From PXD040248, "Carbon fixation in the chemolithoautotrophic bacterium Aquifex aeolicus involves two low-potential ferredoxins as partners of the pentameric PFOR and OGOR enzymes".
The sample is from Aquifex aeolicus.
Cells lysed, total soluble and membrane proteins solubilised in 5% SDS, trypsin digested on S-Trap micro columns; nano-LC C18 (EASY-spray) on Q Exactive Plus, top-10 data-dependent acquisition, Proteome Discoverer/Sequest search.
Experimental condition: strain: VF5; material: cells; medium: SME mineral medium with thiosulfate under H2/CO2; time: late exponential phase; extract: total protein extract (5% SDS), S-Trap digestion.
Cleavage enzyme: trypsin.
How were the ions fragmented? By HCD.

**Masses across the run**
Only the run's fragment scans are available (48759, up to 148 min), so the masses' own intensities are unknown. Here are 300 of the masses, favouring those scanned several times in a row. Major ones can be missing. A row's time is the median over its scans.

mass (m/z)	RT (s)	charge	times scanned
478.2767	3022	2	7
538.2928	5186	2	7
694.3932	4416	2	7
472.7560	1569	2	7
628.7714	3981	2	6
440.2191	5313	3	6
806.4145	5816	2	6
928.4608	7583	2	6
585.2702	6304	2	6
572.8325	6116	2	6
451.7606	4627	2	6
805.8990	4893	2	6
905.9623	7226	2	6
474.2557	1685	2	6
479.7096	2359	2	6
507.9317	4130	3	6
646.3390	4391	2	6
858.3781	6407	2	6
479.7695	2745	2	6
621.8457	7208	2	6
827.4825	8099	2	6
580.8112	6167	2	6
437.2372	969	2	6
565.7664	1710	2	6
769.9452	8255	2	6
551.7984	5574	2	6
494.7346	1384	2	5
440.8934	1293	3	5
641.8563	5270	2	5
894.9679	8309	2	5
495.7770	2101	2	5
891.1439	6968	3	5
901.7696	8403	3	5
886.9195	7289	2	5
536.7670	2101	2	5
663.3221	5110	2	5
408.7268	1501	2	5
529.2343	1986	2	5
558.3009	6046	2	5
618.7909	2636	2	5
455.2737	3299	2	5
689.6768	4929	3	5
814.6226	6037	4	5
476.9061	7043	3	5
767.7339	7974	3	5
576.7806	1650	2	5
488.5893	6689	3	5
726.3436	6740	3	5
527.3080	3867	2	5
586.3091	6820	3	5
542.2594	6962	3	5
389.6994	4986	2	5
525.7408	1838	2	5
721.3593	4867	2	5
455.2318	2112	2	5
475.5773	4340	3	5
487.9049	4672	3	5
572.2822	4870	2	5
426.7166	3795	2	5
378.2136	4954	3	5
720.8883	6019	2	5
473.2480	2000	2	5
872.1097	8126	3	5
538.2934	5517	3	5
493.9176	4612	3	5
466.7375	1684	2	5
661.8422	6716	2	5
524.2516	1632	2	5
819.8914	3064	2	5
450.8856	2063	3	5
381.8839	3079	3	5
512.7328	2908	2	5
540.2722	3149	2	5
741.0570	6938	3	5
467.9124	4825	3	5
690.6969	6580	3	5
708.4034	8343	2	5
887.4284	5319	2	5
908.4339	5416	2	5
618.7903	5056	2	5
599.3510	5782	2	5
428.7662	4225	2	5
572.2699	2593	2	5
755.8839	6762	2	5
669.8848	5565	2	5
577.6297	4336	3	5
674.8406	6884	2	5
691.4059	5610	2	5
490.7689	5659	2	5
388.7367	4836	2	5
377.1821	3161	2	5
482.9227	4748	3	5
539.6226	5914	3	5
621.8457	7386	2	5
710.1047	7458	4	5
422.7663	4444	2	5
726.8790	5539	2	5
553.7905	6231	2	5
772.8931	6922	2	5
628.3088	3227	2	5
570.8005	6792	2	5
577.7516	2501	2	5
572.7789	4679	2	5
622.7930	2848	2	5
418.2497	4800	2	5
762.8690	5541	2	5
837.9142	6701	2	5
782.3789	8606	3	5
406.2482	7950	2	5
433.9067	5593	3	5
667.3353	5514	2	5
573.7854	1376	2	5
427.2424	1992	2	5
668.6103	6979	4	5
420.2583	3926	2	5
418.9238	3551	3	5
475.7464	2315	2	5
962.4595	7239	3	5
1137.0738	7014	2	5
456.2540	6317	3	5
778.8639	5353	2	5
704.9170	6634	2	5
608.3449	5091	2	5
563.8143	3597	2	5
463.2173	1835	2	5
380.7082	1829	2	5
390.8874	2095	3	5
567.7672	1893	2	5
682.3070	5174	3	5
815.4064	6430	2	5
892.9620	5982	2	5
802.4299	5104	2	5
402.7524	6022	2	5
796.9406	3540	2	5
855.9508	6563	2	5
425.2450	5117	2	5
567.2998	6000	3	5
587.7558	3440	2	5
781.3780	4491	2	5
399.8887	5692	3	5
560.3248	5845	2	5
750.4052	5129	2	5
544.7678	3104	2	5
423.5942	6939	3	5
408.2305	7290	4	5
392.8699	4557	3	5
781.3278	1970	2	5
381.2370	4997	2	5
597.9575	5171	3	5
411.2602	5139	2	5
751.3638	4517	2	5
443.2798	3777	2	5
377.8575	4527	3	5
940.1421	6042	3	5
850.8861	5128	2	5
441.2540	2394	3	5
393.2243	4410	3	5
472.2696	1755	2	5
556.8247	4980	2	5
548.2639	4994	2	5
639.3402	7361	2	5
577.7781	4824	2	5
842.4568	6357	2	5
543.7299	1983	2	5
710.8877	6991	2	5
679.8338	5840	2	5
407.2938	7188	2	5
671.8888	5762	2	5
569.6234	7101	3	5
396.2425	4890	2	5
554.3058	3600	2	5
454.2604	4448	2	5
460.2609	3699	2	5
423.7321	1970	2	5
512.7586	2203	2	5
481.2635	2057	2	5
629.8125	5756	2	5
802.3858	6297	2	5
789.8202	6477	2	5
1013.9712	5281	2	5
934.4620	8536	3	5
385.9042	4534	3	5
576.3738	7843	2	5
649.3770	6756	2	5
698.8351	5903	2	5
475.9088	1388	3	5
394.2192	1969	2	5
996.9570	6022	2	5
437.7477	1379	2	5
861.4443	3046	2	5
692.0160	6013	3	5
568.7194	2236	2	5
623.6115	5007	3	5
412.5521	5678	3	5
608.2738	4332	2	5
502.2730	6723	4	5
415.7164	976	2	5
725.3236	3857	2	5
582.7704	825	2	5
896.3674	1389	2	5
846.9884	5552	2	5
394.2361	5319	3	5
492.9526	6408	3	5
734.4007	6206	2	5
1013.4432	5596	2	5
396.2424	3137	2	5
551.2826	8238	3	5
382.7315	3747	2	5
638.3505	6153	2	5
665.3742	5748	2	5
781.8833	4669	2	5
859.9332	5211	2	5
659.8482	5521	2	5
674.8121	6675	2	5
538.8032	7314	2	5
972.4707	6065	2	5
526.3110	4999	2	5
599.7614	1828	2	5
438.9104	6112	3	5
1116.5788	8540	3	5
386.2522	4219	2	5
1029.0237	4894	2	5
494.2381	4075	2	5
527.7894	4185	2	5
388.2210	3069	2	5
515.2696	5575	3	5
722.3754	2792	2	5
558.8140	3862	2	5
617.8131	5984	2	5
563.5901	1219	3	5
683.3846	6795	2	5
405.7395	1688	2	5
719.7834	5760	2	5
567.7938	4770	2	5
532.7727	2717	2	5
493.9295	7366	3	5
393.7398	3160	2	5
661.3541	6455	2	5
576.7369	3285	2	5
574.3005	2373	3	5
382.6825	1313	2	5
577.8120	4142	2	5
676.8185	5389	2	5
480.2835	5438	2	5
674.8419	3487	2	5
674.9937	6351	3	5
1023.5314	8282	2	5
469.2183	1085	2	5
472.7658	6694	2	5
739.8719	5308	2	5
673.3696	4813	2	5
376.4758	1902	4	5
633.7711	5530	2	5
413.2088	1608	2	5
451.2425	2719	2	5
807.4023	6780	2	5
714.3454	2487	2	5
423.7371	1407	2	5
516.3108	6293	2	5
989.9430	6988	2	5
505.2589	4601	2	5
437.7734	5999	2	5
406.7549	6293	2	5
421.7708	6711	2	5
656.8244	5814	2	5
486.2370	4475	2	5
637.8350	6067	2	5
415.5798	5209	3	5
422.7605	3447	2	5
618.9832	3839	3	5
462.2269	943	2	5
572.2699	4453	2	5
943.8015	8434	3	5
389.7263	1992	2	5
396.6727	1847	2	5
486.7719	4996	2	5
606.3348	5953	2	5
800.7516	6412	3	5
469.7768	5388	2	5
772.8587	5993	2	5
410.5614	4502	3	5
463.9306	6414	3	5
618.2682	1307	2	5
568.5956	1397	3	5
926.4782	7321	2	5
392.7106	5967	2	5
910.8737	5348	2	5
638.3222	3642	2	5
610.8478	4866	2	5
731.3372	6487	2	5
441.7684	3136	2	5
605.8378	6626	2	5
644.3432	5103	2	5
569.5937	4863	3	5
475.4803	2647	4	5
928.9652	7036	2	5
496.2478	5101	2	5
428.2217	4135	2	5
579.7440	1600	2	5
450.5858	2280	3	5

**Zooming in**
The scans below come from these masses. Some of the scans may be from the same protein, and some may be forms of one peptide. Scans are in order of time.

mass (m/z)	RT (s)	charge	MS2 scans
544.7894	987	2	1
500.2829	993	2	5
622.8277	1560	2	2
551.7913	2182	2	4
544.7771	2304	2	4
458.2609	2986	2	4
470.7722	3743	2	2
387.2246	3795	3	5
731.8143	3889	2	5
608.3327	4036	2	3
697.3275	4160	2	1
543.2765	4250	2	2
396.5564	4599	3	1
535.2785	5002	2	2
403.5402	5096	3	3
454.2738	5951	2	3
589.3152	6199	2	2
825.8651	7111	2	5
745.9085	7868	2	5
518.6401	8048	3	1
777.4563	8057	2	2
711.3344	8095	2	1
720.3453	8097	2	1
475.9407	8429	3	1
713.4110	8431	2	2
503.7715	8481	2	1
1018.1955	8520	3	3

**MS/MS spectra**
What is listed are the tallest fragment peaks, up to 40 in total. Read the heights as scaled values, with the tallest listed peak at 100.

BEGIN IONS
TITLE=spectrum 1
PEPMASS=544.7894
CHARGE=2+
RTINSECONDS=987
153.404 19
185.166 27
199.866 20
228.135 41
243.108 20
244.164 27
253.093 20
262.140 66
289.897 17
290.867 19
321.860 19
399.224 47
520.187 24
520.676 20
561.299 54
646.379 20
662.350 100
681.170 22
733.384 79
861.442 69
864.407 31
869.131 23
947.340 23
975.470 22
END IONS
Assigned peaks: 561.30 -> y5+, 662.35 -> y6+, 733.38 -> y7+, 861.44 -> y8+, 228.14 -> b2+, 243.11 -> int. NQ
Rank 1: INQATGTVER
Match probability: 0.99

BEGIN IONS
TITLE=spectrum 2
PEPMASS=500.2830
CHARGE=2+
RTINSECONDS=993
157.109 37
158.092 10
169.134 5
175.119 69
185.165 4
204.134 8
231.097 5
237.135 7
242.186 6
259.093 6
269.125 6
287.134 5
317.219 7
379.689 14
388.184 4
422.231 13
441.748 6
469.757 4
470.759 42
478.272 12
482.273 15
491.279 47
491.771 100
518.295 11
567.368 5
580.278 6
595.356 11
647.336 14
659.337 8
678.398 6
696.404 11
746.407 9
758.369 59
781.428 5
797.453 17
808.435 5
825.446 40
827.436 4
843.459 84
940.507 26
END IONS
Assigned peaks: 175.12 -> y1+, 518.30 -> y4+, 647.34 -> y5+, 746.41 -> y6+, 843.46 -> y7+, 422.23 -> y7++, 482.27 -> b4+, 595.36 -> b5+, 696.40 -> b6+, 825.45 -> b7+, 157.11 -> y1-H2O+, 158.09 -> y1-NH3+, 287.13 -> y2-NH3+, 388.18 -> y3-NH3+, 237.14 -> b2-NH3+, 678.40 -> b6-H2O+, 797.45 -> a7+, 491.28 -> p-H2O++, 491.77 -> p-NH3++, 231.10 -> int. TE
Rank 1: RPVEITER
Match probability: 0.99

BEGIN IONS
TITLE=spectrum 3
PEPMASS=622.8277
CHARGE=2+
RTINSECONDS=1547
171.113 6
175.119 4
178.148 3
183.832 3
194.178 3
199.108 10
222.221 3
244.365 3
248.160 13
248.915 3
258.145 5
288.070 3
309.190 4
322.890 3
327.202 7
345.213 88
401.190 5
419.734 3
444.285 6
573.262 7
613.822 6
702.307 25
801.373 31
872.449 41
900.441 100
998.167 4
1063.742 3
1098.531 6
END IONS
Assigned peaks: 248.16 -> y2+, 345.21 -> y3+, 444.29 -> y4+, 573.26 -> b5+, 702.31 -> b6+, 801.37 -> b7+, 401.19 -> b7++, 900.44 -> b8+, 327.20 -> y3-H2O+, 872.45 -> a8+, 613.82 -> p-H2O++, 171.11 -> int. PT-CO, 199.11 -> int. PT
Rank 1: RESAEEVVPTK
Match probability: 0.99

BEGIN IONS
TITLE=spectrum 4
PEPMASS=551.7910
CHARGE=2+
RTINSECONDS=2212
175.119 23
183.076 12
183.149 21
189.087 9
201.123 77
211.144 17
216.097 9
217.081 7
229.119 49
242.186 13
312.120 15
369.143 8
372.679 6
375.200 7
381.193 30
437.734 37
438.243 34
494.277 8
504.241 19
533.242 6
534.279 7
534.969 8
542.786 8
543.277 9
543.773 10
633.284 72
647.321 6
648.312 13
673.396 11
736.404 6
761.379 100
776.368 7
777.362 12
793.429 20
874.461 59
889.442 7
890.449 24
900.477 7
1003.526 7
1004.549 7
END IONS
Assigned peaks: 175.12 -> y1+, 375.20 -> y3+, 504.24 -> y4+, 633.28 -> y5+, 761.38 -> y6+, 381.19 -> y6++, 874.46 -> y7+, 437.73 -> y7++, 494.28 -> y8++, 229.12 -> b2+, 372.68 -> y6-NH3++, 201.12 -> a2+, 542.79 -> p-H2O++, 543.28 -> p-NH3++, 242.19 -> int. IK
Rank 1: DIIKEEAER
Match probability: 0.99

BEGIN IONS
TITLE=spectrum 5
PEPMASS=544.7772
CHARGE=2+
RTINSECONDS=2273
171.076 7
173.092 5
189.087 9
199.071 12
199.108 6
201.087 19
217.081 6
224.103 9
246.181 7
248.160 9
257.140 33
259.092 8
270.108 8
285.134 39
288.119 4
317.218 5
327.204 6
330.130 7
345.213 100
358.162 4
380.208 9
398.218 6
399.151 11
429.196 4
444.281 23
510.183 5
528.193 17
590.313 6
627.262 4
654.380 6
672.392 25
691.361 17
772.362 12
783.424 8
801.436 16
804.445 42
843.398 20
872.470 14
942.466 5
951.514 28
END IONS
Compared with scan 3, the neutral mass is about 156.10 Da lighter. The peaks in common include scan 3's y2+, y3+ and y4+.
Assigned peaks: 248.16 -> y2+, 345.21 -> y3+, 444.28 -> y4+, 672.39 -> y6+, 801.44 -> y7+, 872.47 -> y8+, 217.08 -> b2+, 288.12 -> b3+, 327.20 -> y3-H2O+, 654.38 -> y6-H2O+, 783.42 -> y7-H2O+, 199.07 -> b2-H2O+, 270.11 -> b3-H2O+, 399.15 -> b4-H2O+, 528.19 -> b5-H2O+, 627.26 -> b6-H2O+, 189.09 -> a2+, 173.09 -> int. AE-CO, 199.11 -> int. PT, 201.09 -> int. AE, 259.09 -> int. EE, 330.13 -> int. AEE, 358.16 -> int. EEV, 429.20 -> int. AEEV
Rank 1: ESAEEVVPTK
Match probability: 0.99
Apparently also in the isolation window: HFITGSEAVK (2+), giving 246.18 -> y2+, 285.13 -> b2+, 317.22 -> y3+, 398.22 -> b3+, 590.31 -> y6+, 691.36 -> y7+, 772.36 -> b7+, 804.45 -> y8+, 843.40 -> b8+, 942.47 -> b9+, 951.51 -> y9+

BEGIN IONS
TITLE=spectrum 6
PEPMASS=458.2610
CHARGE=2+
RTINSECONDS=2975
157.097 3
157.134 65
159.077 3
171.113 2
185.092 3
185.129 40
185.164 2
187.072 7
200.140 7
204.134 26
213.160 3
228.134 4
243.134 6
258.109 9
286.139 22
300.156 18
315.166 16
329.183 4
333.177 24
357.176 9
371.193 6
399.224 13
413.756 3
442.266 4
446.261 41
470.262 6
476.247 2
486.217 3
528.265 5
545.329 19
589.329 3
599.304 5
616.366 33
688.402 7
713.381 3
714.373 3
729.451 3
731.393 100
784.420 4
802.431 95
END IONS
Assigned peaks: 204.13 -> y2+, 333.18 -> y3+, 446.26 -> y4+, 545.33 -> y5+, 616.37 -> y6+, 731.39 -> y7+, 802.43 -> y8+, 185.13 -> b2+, 300.16 -> b3+, 371.19 -> b4+, 470.26 -> b5+, 315.17 -> y3-H2O+, 713.38 -> y7-H2O+, 714.37 -> y7-NH3+, 784.42 -> y8-H2O+, 157.13 -> a2+, 442.27 -> a5+, 159.08 -> int. AD-CO, 171.11 -> int. AV, 185.16 -> int. VL-CO, 187.07 -> int. AD, 213.16 -> int. VL, 243.13 -> int. LE, 258.11 -> int. ADA, 286.14 -> int. DAV, 357.18 -> int. ADAV, 399.22 -> int. DAVL
Rank 1: IADAVLEGK
Match probability: 0.99

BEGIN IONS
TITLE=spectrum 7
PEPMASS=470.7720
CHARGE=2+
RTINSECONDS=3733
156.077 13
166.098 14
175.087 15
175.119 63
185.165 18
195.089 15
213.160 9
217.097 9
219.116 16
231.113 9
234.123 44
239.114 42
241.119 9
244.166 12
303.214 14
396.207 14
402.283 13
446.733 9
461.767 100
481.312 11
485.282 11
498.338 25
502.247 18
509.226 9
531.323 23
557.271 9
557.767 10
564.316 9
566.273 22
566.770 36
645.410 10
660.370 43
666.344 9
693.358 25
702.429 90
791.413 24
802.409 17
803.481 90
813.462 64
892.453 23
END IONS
Assigned peaks: 175.12 -> y1+, 498.34 -> y4+, 645.41 -> y5+, 702.43 -> y6+, 803.48 -> y7+, 239.11 -> b2+, 481.31 -> y4-NH3+, 461.77 -> p-H2O++
Rank 1: HTGFPILR
Match probability: 0.99

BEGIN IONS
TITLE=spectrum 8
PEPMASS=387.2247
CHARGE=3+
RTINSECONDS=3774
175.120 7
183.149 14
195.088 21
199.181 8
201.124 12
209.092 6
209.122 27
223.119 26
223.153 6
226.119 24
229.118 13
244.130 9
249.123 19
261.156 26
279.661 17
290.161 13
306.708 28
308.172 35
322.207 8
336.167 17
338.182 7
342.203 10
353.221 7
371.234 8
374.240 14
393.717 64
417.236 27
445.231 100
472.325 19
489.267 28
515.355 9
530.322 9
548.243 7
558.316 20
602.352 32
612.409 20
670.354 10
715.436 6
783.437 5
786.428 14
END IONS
Assigned peaks: 261.16 -> y2+, 374.24 -> y3+, 489.27 -> y4+, 602.35 -> y5+, 715.44 -> y6+, 195.09 -> b2+, 308.17 -> b3+, 445.23 -> b4+, 223.12 -> b4++, 558.32 -> b5+, 279.66 -> b5++, 786.43 -> b7+, 393.72 -> b7++, 244.13 -> y2-NH3+, 290.16 -> b3-H2O+, 417.24 -> a4+, 530.32 -> a5+, 201.12 -> int. ID-CO, 229.12 -> int. ID, 342.20 -> int. IID
Rank 1: HGIHIIDLNK
Match probability: 0.99

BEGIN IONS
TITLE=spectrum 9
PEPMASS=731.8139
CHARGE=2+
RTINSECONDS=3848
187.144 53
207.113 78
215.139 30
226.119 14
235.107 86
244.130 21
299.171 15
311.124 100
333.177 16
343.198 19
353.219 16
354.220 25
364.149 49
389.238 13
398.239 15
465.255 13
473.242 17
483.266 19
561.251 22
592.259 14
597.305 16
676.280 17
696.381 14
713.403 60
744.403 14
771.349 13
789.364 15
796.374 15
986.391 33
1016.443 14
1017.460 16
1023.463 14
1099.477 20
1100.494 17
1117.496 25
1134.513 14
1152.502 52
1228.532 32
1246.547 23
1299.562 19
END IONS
Assigned peaks: 311.12 -> y2+, 986.39 -> y8+, 1099.48 -> y9+, 1228.53 -> y10+, 1299.56 -> y11+, 235.11 -> b2+, 364.15 -> b3+, 592.26 -> b5+, 1023.46 -> b9+, 1152.50 -> b10+, 207.11 -> a2+, 244.13 -> int. DK
Rank 1: YAELDKDSTEYE
Match probability: 0.99

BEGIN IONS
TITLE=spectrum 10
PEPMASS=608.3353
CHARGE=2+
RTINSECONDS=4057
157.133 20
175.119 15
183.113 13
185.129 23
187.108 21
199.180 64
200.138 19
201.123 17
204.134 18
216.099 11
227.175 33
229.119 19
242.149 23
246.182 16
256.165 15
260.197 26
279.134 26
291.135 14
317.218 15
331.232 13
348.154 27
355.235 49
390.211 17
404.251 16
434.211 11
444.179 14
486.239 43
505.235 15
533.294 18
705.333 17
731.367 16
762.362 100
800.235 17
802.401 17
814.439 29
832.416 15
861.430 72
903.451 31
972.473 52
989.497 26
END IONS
Assigned peaks: 204.13 -> y2+, 317.22 -> y3+, 404.25 -> y4+, 533.29 -> y5+, 705.33 -> y7+, 762.36 -> y8+, 861.43 -> y9+, 989.50 -> y10+, 227.18 -> b2+, 355.24 -> b3+, 187.11 -> y2-NH3+, 972.47 -> y10-NH3+, 486.24 -> y10-H2O++, 199.18 -> a2+, 183.11 -> int. SL-H2O, 201.12 -> int. SL, 242.15 -> int. IQ
Rank 1: IIQVGGDESLGK
Match probability: 0.99

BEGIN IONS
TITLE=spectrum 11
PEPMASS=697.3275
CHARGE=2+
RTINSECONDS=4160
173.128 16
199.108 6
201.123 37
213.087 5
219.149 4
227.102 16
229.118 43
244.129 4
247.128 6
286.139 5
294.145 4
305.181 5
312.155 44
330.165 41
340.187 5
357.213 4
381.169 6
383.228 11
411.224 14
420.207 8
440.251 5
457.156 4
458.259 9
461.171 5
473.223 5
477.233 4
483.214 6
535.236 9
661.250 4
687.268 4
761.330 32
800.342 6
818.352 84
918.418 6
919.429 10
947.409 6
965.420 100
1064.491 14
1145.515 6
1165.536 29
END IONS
Assigned peaks: 305.18 -> y3+, 420.21 -> y4+, 535.24 -> y5+, 761.33 -> y7+, 381.17 -> y7++, 818.35 -> y8+, 965.42 -> y9+, 483.21 -> y9++, 1064.49 -> y10+, 1165.54 -> y11+, 229.12 -> b2+, 330.17 -> b3+, 800.34 -> y8-H2O+, 947.41 -> y9-H2O+, 312.16 -> b3-H2O+, 411.22 -> b4-H2O+, 201.12 -> a2+, 199.11 -> int. PE-CO, 227.10 -> int. PE, 457.16 -> int. PEDD, 477.23 -> int. ETVF
Rank 1: VETVFGPEDDASK
Match probability: 0.99
Apparently also in the isolation window: KDITPTDM(ox)PELD (2+), giving 244.13 -> b2+, 247.13 -> y2+, 357.21 -> b3+, 458.26 -> b4+, 473.22 -> y4+, 918.42 -> b8+

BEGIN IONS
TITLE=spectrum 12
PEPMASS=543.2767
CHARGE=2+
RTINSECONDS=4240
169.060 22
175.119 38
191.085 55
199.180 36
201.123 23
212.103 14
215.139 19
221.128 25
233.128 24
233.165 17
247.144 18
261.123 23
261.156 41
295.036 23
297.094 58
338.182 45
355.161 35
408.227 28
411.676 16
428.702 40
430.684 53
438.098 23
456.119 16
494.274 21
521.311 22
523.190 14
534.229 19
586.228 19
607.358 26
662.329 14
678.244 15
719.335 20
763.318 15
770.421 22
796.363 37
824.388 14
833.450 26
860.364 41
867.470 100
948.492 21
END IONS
Assigned peaks: 175.12 -> y1+, 494.27 -> y4+, 607.36 -> y5+, 770.42 -> y6+, 867.47 -> y7+, 191.09 -> a2+
Rank 1: M(ox)APYIYGVR
Match probability: 0.99

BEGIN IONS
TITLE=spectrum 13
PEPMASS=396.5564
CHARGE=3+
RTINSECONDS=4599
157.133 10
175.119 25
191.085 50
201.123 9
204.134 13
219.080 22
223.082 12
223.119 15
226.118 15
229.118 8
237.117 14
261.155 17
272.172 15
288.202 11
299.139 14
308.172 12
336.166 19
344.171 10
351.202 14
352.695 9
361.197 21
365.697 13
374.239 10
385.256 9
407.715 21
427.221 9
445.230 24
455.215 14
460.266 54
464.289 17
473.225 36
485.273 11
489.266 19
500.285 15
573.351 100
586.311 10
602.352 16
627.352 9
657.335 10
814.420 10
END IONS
Against scan 8, the neutral mass is about 28.00 Da heavier. Shared peaks include scan 8's y2+, y3+, y4+ and y5+. Shifted by that mass, divided by the ion's charge: that scan's b2+ to 223.08, b3+ to 336.17, b4+ to 473.23, b4++ to 237.12, b5+ to 586.31.
Assigned peaks: 261.16 -> y2+, 374.24 -> y3+, 489.27 -> y4+, 602.35 -> y5+, 223.08 -> b2+, 336.17 -> b3+, 473.23 -> b4+, 237.12 -> b4++, 586.31 -> b5+, 814.42 -> b7+, 407.72 -> b7++, 455.22 -> b4-H2O+, 308.17 -> a3+, 445.23 -> a4+
Rank 1: (fo)-HGIHIIDLNK
Match probability: 0.80

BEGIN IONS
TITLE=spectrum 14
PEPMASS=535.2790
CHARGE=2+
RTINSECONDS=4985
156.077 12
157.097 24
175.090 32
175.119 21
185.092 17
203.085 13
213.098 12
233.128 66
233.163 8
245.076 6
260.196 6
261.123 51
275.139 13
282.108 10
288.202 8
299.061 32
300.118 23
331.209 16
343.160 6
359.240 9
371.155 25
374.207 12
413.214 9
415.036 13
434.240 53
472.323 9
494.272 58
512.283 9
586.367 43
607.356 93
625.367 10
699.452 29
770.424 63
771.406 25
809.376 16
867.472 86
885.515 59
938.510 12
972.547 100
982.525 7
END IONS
Against scan 12, this peptide measures about 16.00 Da lighter. Recurring here: that scan's y1+, y4+, y5+, y6+ and y7+.
Assigned peaks: 175.12 -> y1+, 331.21 -> y3+, 494.27 -> y4+, 607.36 -> y5+, 770.42 -> y6+, 867.47 -> y7+, 434.24 -> y7++, 938.51 -> y8+, 203.09 -> b2+, 175.09 -> a2+, 157.10 -> int. GV, 233.13 -> int. PY-CO, 261.12 -> int. PY, 374.21 -> int. PYI
Rank 1: MAPYIYGVR
Match probability: 0.99

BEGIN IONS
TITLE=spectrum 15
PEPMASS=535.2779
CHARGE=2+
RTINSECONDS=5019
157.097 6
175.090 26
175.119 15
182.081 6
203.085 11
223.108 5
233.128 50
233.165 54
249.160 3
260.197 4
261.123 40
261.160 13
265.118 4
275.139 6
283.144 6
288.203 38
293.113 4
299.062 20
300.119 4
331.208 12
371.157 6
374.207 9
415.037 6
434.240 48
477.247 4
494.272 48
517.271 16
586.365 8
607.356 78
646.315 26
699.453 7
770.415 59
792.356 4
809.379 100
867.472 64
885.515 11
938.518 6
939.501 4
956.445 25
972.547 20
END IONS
The same precursor as scan 14. Shared peaks include that scan's y1+, y3+, y4+, y5+, y6+, y7+, y7++ and y8+.
Assigned peaks: 175.12 -> y1+, 331.21 -> y3+, 494.27 -> y4+, 607.36 -> y5+, 770.42 -> y6+, 867.47 -> y7+, 434.24 -> y7++, 938.52 -> y8+, 203.09 -> b2+, 477.25 -> y4-NH3+, 175.09 -> a2+, 157.10 -> int. GV, 233.13 -> int. PY-CO, 261.12 -> int. PY, 374.21 -> int. PYI
Rank 1: MAPYIYGVR
Match probability: 0.99

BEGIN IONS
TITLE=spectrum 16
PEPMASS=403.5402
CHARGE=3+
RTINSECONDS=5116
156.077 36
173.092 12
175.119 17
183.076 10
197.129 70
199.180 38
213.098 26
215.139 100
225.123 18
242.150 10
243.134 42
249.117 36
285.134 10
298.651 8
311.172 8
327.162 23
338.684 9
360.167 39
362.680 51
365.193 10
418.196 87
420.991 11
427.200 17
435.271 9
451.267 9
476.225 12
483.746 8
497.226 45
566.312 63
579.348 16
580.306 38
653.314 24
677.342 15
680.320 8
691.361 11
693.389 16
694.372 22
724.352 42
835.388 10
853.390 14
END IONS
Assigned peaks: 156.08 -> y1+, 213.10 -> y2+, 360.17 -> y3+, 497.23 -> y4+, 249.12 -> y4++, 298.65 -> y5++, 653.31 -> y6+, 327.16 -> y6++, 724.35 -> y7+, 362.68 -> y7++, 853.39 -> y8+, 427.20 -> y8++, 285.13 -> y8+++, 483.75 -> y9++, 243.13 -> b2+, 835.39 -> y8-H2O+, 418.20 -> y8-H2O++, 225.12 -> b2-H2O+, 694.37 -> b7-H2O+, 215.14 -> a2+, 365.19 -> int. AGVH
Rank 1: ELLEAGVHFGH
Match probability: 0.99

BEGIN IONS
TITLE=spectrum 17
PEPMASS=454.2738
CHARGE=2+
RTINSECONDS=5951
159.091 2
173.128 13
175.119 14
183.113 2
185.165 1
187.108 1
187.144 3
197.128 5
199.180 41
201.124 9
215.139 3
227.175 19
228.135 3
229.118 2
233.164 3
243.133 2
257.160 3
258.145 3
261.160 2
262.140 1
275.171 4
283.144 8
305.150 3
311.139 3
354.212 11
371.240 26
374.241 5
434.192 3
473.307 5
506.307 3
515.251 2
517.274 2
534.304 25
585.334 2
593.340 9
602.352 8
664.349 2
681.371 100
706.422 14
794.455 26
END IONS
Assigned peaks: 175.12 -> y1+, 371.24 -> y3+, 534.30 -> y4+, 681.37 -> y5+, 794.46 -> y6+, 227.18 -> b2+, 374.24 -> b3+, 257.16 -> y2-NH3+, 354.21 -> y3-NH3+, 517.27 -> y4-NH3+, 664.35 -> y5-NH3+, 199.18 -> a2+, 197.13 -> int. PV, 233.16 -> int. LF-CO, 261.16 -> int. LF, 283.14 -> int. FY-CO, 311.14 -> int. FY
Rank 1: ILFYPVR
Match probability: 0.99

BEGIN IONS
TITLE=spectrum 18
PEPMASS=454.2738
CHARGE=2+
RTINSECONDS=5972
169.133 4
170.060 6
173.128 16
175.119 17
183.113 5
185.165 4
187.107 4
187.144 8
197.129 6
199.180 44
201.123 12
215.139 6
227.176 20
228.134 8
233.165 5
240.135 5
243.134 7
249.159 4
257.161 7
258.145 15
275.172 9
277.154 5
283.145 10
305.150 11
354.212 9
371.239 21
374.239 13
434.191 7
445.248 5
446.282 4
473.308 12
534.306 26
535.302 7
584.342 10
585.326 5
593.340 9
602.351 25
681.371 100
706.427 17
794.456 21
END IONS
Same precursor as scan 17 and at about the same time. The peaks in common include scan 17's b2+, b3+, y1+, y3+, y4+, y5+ and y6+.
Assigned peaks: 175.12 -> y1+, 371.24 -> y3+, 534.31 -> y4+, 681.37 -> y5+, 794.46 -> y6+, 227.18 -> b2+, 374.24 -> b3+, 257.16 -> y2-NH3+, 354.21 -> y3-NH3+, 199.18 -> a2+, 169.13 -> int. PV-CO, 197.13 -> int. PV
Rank 1: ILFYPVR
Match probability: 0.99

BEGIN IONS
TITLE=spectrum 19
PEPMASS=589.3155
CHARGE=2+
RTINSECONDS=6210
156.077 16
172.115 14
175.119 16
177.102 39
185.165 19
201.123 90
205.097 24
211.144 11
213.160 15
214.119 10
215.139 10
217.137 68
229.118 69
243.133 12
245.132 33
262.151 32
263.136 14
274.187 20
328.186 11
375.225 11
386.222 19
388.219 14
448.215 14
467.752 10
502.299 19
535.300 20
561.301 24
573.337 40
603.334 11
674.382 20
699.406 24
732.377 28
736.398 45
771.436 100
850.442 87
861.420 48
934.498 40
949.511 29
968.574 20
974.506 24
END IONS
Assigned peaks: 175.12 -> y1+, 274.19 -> y2+, 502.30 -> y4+, 573.34 -> y5+, 736.40 -> y6+, 850.44 -> y7+, 949.51 -> y8+, 229.12 -> b2+, 328.19 -> b3+, 201.12 -> a2+
Rank 1: DLVNYAVEVR
Match probability: 0.99
Apparently also in the isolation window: GFLEEVEVEK (2+), giving 205.10 -> b2+, 375.23 -> y3+, 603.33 -> y5+, 732.38 -> y6+, 861.42 -> y7+, 974.51 -> y8+

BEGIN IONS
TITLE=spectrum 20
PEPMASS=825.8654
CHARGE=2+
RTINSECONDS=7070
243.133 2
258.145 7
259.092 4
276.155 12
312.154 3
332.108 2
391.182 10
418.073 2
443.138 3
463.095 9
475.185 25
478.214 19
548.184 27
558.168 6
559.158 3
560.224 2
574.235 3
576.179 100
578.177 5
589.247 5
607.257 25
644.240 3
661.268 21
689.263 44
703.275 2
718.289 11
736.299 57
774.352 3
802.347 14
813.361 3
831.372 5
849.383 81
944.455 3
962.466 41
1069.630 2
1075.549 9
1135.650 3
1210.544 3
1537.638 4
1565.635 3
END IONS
Assigned peaks: no ion series assigned
Rank 1: no peptide assigned

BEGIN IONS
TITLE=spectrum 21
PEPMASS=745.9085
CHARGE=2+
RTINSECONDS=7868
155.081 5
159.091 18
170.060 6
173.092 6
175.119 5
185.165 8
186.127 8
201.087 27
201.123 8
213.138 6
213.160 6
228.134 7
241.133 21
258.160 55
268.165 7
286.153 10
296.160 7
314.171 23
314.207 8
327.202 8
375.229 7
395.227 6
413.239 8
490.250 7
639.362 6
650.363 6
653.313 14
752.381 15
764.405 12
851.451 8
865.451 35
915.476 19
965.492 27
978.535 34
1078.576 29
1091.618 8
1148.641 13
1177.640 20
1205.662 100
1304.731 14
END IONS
Assigned peaks: 175.12 -> y1+, 650.36 -> y5+, 764.41 -> y6+, 865.45 -> y7+, 978.54 -> y8+, 1091.62 -> y9+, 1148.64 -> y10+, 1205.66 -> y11+, 1304.73 -> y12+, 286.15 -> b2+, 258.16 -> a2+, 201.12 -> int. TV, 228.13 -> int. GGL, 327.20 -> int. VGGL, 159.09 -> W immonium
Rank 1: WVGGLLTNFQTVR
Match probability: 0.99
Apparently also in the isolation window: EAIVINVVYDIDK (2+), giving 201.09 -> b2+, 314.17 -> b3+, 413.24 -> b4+, 490.25 -> y4+, 653.31 -> y5+, 752.38 -> y6+, 851.45 -> y7+, 965.49 -> y8+, 1078.58 -> y9+, 1177.64 -> y10+

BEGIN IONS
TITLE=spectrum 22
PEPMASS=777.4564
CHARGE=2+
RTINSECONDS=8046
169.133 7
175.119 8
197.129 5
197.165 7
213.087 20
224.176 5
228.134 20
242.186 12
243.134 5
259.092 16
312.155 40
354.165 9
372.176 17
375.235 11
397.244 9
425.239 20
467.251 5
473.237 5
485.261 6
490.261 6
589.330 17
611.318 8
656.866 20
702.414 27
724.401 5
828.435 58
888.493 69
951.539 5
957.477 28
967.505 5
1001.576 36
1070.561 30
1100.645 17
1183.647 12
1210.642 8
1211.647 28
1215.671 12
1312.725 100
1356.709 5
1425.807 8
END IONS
Assigned peaks: 175.12 -> y1+, 375.24 -> y3+, 490.26 -> y4+, 589.33 -> y5+, 702.41 -> y6+, 888.49 -> y7+, 1001.58 -> y8+, 1100.65 -> y9+, 1215.67 -> y10+, 1312.73 -> y11+, 656.87 -> y11++, 1425.81 -> y12+, 242.19 -> b2+, 473.24 -> y4-NH3+, 224.18 -> b2-H2O+, 213.09 -> int. PD, 312.16 -> int. PDV, 425.24 -> int. LPDV, 611.32 -> int. PDVIW, 724.40 -> int. PDVIWI
Rank 1: KLPDVIWIVDTVR
Match probability: 0.99
Apparently also in the isolation window: EELLLEPWELQR (2+), giving 259.09 -> b2+, 372.18 -> b3+, 485.26 -> b4+, 828.44 -> y6+, 957.48 -> y7+, 1070.56 -> y8+, 1183.65 -> y9+

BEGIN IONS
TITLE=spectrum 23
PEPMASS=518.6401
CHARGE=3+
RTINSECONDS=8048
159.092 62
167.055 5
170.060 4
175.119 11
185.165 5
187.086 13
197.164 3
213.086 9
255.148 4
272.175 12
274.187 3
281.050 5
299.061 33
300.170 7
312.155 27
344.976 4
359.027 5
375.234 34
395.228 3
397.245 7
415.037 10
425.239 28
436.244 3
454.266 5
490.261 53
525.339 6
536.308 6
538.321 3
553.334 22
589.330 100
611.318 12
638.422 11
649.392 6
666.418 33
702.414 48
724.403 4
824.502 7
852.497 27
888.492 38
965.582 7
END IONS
The same neutral mass as scan 22, at another charge and at about the same time. Recurring here: scan 22's y1+, y3+, y4+, y5+, y6+ and y7+.
Assigned peaks: 175.12 -> y1+, 274.19 -> y2+, 375.23 -> y3+, 490.26 -> y4+, 589.33 -> y5+, 702.41 -> y6+, 888.49 -> y7+, 454.27 -> b4+, 553.33 -> b5+, 666.42 -> b6+, 852.50 -> b7+, 965.58 -> b8+, 536.31 -> b5-NH3+, 649.39 -> b6-NH3+, 525.34 -> a5+, 638.42 -> a6+, 824.50 -> a7+, 213.09 -> int. PD, 272.18 -> int. IW-CO, 300.17 -> int. IW, 312.16 -> int. PDV, 425.24 -> int. LPDV, 611.32 -> int. PDVIW, 724.40 -> int. PDVIWI, 159.09 -> W immonium
Rank 1: KLPDVIWIVDTVR
Match probability: 0.99

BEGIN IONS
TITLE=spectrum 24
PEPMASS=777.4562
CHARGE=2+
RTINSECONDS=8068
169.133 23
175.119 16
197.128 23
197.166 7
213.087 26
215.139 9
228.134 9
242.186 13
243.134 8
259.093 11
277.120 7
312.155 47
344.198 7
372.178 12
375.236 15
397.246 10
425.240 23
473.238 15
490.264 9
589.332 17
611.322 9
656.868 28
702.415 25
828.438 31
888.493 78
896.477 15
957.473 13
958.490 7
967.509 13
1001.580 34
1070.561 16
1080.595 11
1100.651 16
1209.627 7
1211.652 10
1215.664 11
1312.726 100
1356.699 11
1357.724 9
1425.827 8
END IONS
Same precursor as scan 22 and at about the same time. The peaks in common include that scan's y6+, y7+, y8+, y9+, y10+, y11+, y11++ and y12+.
Assigned peaks: 175.12 -> y1+, 375.24 -> y3+, 490.26 -> y4+, 589.33 -> y5+, 702.42 -> y6+, 888.49 -> y7+, 1001.58 -> y8+, 1100.65 -> y9+, 1215.66 -> y10+, 1312.73 -> y11+, 656.87 -> y11++, 1425.83 -> y12+, 242.19 -> b2+, 473.24 -> y4-NH3+, 213.09 -> int. PD, 312.16 -> int. PDV, 425.24 -> int. LPDV, 611.32 -> int. PDVIW
Rank 1: KLPDVIWIVDTVR
Match probability: 0.99

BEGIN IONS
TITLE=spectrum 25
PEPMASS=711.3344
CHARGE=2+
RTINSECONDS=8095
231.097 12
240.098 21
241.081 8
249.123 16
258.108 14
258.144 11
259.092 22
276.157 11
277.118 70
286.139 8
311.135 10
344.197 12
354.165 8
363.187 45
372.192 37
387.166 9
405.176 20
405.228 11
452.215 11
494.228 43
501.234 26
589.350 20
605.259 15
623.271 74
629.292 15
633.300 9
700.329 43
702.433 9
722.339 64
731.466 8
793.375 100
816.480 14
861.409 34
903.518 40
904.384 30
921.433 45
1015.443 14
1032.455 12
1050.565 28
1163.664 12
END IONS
Assigned peaks: 276.16 -> y2+, 363.19 -> y3+, 494.23 -> y4+, 623.27 -> y5+, 722.34 -> y6+, 793.38 -> y7+, 921.43 -> y8+, 372.19 -> b3+, 501.23 -> b4+, 629.29 -> b5+, 700.33 -> b6+, 258.14 -> y2-H2O+, 605.26 -> y5-H2O+, 452.22 -> y8-H2O++, 344.20 -> a3+, 240.10 -> int. EQ-H2O, 249.12 -> int. FE-CO, 258.11 -> int. EQ, 277.12 -> int. FE, 387.17 -> int. FEQ-H2O, 405.18 -> int. FEQ
Rank 1: (pyro)-QLFEQAVEMSEK
Match probability: 0.99

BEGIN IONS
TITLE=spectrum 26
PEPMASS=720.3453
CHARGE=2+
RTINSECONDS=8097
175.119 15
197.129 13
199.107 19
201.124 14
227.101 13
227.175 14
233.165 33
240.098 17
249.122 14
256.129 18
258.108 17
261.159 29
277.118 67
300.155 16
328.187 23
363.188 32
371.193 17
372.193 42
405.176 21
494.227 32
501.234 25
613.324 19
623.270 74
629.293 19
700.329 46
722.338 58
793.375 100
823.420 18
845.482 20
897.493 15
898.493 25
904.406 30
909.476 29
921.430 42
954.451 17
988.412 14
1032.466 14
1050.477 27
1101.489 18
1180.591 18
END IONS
Assigned peaks: 363.19 -> y3+, 494.23 -> y4+, 623.27 -> y5+, 722.34 -> y6+, 793.38 -> y7+, 921.43 -> y8+, 1050.48 -> y9+, 904.41 -> y8-NH3+, 1032.47 -> y9-H2O+, 372.19 -> b3-NH3+, 501.23 -> b4-NH3+, 629.29 -> b5-NH3+, 700.33 -> b6-NH3+, 233.17 -> int. LF-CO, 240.10 -> int. EQ-H2O, 249.12 -> int. FE-CO, 258.11 -> int. EQ, 261.16 -> int. LF, 277.12 -> int. FE, 300.16 -> int. AVE, 405.18 -> int. FEQ
Rank 1: QLFEQAVEMSEK picked at isotope +1
Match probability: 0.65
Also possible: Q(deam)LFEQAVEMSEK (0.20)
The extra dalton could be deamidation or an isotope peak.

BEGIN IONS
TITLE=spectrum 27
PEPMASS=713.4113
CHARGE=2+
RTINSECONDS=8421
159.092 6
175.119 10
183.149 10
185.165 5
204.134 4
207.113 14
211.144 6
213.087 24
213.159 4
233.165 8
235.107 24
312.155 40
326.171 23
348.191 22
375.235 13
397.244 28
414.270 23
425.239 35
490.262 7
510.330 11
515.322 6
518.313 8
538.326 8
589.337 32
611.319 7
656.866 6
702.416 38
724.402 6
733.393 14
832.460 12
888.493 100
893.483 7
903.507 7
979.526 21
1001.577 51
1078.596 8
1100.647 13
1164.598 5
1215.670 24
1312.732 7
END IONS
Compared with scan 24, the neutral mass is about 128.09 Da lighter. The peaks in common include that scan's y4+, y6+, y7+, y8+, y9+, y10+, y11+ and y11++.
Assigned peaks: 175.12 -> y1+, 375.24 -> y3+, 490.26 -> y4+, 702.42 -> y6+, 888.49 -> y7+, 1001.58 -> y8+, 1100.65 -> y9+, 1215.67 -> y10+, 1312.73 -> y11+, 656.87 -> y11++, 211.14 -> b2+, 326.17 -> b3+, 425.24 -> b4+, 538.33 -> b5+, 724.40 -> b6+, 183.15 -> a2+, 397.24 -> a4+, 510.33 -> a5+, 185.17 -> int. VI-CO, 213.09 -> int. PD, 213.16 -> int. VI, 312.16 -> int. PDV, 611.32 -> int. PDVIW, 159.09 -> W immonium
Rank 1: LPDVIWIVDTVR
Match probability: 0.99

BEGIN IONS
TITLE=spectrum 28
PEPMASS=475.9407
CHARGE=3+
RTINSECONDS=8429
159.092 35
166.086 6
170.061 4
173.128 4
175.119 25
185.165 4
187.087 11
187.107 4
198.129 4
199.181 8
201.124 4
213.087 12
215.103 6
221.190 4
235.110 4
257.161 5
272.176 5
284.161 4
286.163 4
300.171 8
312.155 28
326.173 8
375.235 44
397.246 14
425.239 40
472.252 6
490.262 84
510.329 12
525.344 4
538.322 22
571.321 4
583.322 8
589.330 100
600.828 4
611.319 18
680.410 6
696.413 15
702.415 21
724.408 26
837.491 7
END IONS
The same neutral mass as scan 27, in a different charge state and at about the same time. Recurring here: scan 27's b3+, b4+, b5+, b6+, y1+, y3+, y4+ and y6+.
Assigned peaks: 175.12 -> y1+, 375.24 -> y3+, 490.26 -> y4+, 589.33 -> y5+, 702.42 -> y6+, 326.17 -> b3+, 425.24 -> b4+, 538.32 -> b5+, 724.41 -> b6+, 837.49 -> b7+, 257.16 -> y2-NH3+, 472.25 -> y4-H2O+, 571.32 -> y5-H2O+, 286.16 -> y5-H2O++, 397.25 -> a4+, 510.33 -> a5+, 696.41 -> a6+, 173.13 -> int. TV-CO, 187.11 -> int. DV-CO, 201.12 -> int. TV, 213.09 -> int. PD, 215.10 -> int. DV, 272.18 -> int. IW-CO, 300.17 -> int. IW, 312.16 -> int. PDV, 611.32 -> int. PDVIW, 159.09 -> W immonium
Rank 1: LPDVIWIVDTVR
Match probability: 0.99

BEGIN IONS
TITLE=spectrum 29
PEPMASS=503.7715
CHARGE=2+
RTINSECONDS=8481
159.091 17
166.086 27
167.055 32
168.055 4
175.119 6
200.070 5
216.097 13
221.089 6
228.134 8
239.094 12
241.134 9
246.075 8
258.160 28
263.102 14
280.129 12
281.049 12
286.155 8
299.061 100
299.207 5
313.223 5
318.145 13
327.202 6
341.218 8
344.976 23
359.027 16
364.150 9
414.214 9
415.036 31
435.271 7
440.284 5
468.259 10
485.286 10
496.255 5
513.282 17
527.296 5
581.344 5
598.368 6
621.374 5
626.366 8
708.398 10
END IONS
Relative to scan 21, the neutral mass is about 484.27 Da lighter. The peaks in common include scan 21's b2+. Moved by the same mass: that scan's y5+ to 166.09 (y1+ here), y6+ to 280.13 (y2+ here).
Assigned peaks: 166.09 -> y1+, 280.13 -> y2+, 286.16 -> b2+, 513.28 -> b5+, 626.37 -> b6+, 263.10 -> y2-NH3+, 364.15 -> y3-NH3+, 258.16 -> a2+, 485.29 -> a5+, 598.37 -> a6+, 228.13 -> int. GGL, 327.20 -> int. VGGL, 341.22 -> int. GGLL, 159.09 -> W immonium
Rank 1: WVGGLLTNF
Match probability: 0.99

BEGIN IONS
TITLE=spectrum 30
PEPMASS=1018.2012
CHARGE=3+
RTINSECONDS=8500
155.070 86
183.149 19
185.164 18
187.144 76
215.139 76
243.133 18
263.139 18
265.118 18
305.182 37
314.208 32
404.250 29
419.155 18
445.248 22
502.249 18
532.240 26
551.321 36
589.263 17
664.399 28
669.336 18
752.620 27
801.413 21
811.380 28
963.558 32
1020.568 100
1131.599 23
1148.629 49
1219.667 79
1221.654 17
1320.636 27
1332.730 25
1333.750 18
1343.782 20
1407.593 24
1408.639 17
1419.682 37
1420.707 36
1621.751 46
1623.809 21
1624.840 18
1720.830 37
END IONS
Assigned peaks: 305.18 -> y3+, 404.25 -> y4+, 551.32 -> y5+, 664.40 -> y6+, 963.56 -> y9+, 1020.57 -> y10+, 1148.63 -> y11+, 1219.67 -> y12+, 215.14 -> b2+, 314.21 -> b3+, 445.25 -> b4+, 1320.64 -> b11+, 1419.68 -> b12+, 1621.75 -> b14+, 811.38 -> b14++, 1720.83 -> b15+, 1131.60 -> y11-NH3+, 187.14 -> a2+, 243.13 -> int. LE
Rank 1: TIVMLEDAYHFVSDVIAQGGEILFVGTK
Match probability: 0.90

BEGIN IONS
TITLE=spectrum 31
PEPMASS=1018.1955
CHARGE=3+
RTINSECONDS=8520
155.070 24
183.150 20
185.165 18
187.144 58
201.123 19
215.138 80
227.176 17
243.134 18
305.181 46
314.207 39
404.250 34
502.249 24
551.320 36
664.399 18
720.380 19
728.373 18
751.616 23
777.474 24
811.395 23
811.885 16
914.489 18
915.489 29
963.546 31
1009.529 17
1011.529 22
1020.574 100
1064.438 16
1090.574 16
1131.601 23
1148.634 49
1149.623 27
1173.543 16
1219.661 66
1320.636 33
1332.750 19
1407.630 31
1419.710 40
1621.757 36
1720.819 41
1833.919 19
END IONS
The same precursor as scan 30 and at about the same time. Shared peaks include scan 30's y3+, y4+, y5+, y6+, y9+, y10+, y11+ and y12+.
Assigned peaks: 305.18 -> y3+, 404.25 -> y4+, 551.32 -> y5+, 664.40 -> y6+, 777.47 -> y7+, 963.55 -> y9+, 1020.57 -> y10+, 1148.63 -> y11+, 1219.66 -> y12+, 1332.75 -> y13+, 1090.57 -> y20++, 215.14 -> b2+, 314.21 -> b3+, 1173.54 -> b10+, 1320.64 -> b11+, 1419.71 -> b12+, 1621.76 -> b14+, 811.40 -> b14++, 1720.82 -> b15+, 1833.92 -> b16+, 1131.60 -> y11-NH3+, 187.14 -> a2+, 227.18 -> int. IL, 243.13 -> int. LE
Rank 1: TIVMLEDAYHFVSDVIAQGGEILFVGTK
Match probability: 0.99

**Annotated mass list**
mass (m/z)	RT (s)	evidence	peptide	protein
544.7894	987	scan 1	INQATGTVER	CRISPR type III-associated protein domain-containing protein (O66702)
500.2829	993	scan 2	RPVEITER	rpsB
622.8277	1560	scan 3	RESAEEVVPTK	rpsB
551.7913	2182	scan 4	DIIKEEAER	rpsB
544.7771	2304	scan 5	ESAEEVVPTK	rpsB
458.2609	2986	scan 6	IADAVLEGK	rpsB
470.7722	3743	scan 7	HTGFPILR	CRISPR type III-associated protein domain-containing protein (O66702)
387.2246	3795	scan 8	HGIHIIDLNK	rpsB
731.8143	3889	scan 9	YAELDKDSTEYE	rpsB
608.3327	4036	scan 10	IIQVGGDESLGK	CRISPR type III-associated protein domain-containing protein (O66702)
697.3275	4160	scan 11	VETVFGPEDDASK	CRISPR type III-associated protein domain-containing protein (O66702)
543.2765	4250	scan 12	M(ox)APYIYGVR	rpsB
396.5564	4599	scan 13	(fo)-HGIHIIDLNK (uncertain)	rpsB, if the peptide is right
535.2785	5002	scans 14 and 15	MAPYIYGVR	rpsB
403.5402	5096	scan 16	ELLEAGVHFGH	rpsB
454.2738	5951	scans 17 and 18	ILFYPVR	CRISPR type III-associated protein domain-containing protein (O66702)
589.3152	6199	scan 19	DLVNYAVEVR	CRISPR type III-associated protein domain-containing protein (O66702)
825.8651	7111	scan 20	unknown	-
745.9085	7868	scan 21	WVGGLLTNFQTVR	rpsB
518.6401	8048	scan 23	KLPDVIWIVDTVR	rpsB
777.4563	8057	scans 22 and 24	KLPDVIWIVDTVR	rpsB
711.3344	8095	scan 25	(pyro)-QLFEQAVEMSEK	rpsB
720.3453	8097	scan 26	QLFEQAVEMSEK picked at isotope +1 (uncertain)	rpsB
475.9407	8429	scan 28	LPDVIWIVDTVR	rpsB
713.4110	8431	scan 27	LPDVIWIVDTVR	rpsB
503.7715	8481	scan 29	WVGGLLTNF	rpsB
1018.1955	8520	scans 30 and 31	TIVMLEDAYHFVSDVIAQGGEILFVGTK	rpsB

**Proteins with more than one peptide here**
- Scans 1, 7, 10, 11, 17, 18 and 19: 6 peptides of CRISPR type III-associated protein domain-containing protein (aq_381, O66702). These scans cover residues 36-43, 65-77, 89-95, 208-217, 222-231 and 280-291 of its 299 residues.
- Scans 2, 3, 4, 5, 6, 8, 9, 12, 14, 15, 16, 21, 22, 23, 24, 25, 26, 27, 28, 29, 30 and 31: 15 peptides of Small ribosomal subunit protein uS2 (rpsB, O67809). These scans cover residues 8-18, 27-73, 78-86, 96-108, 156-168, 217-225, 228-238, 241-248 and 251-274 of its 274 residues. Scan 13 may belong here too.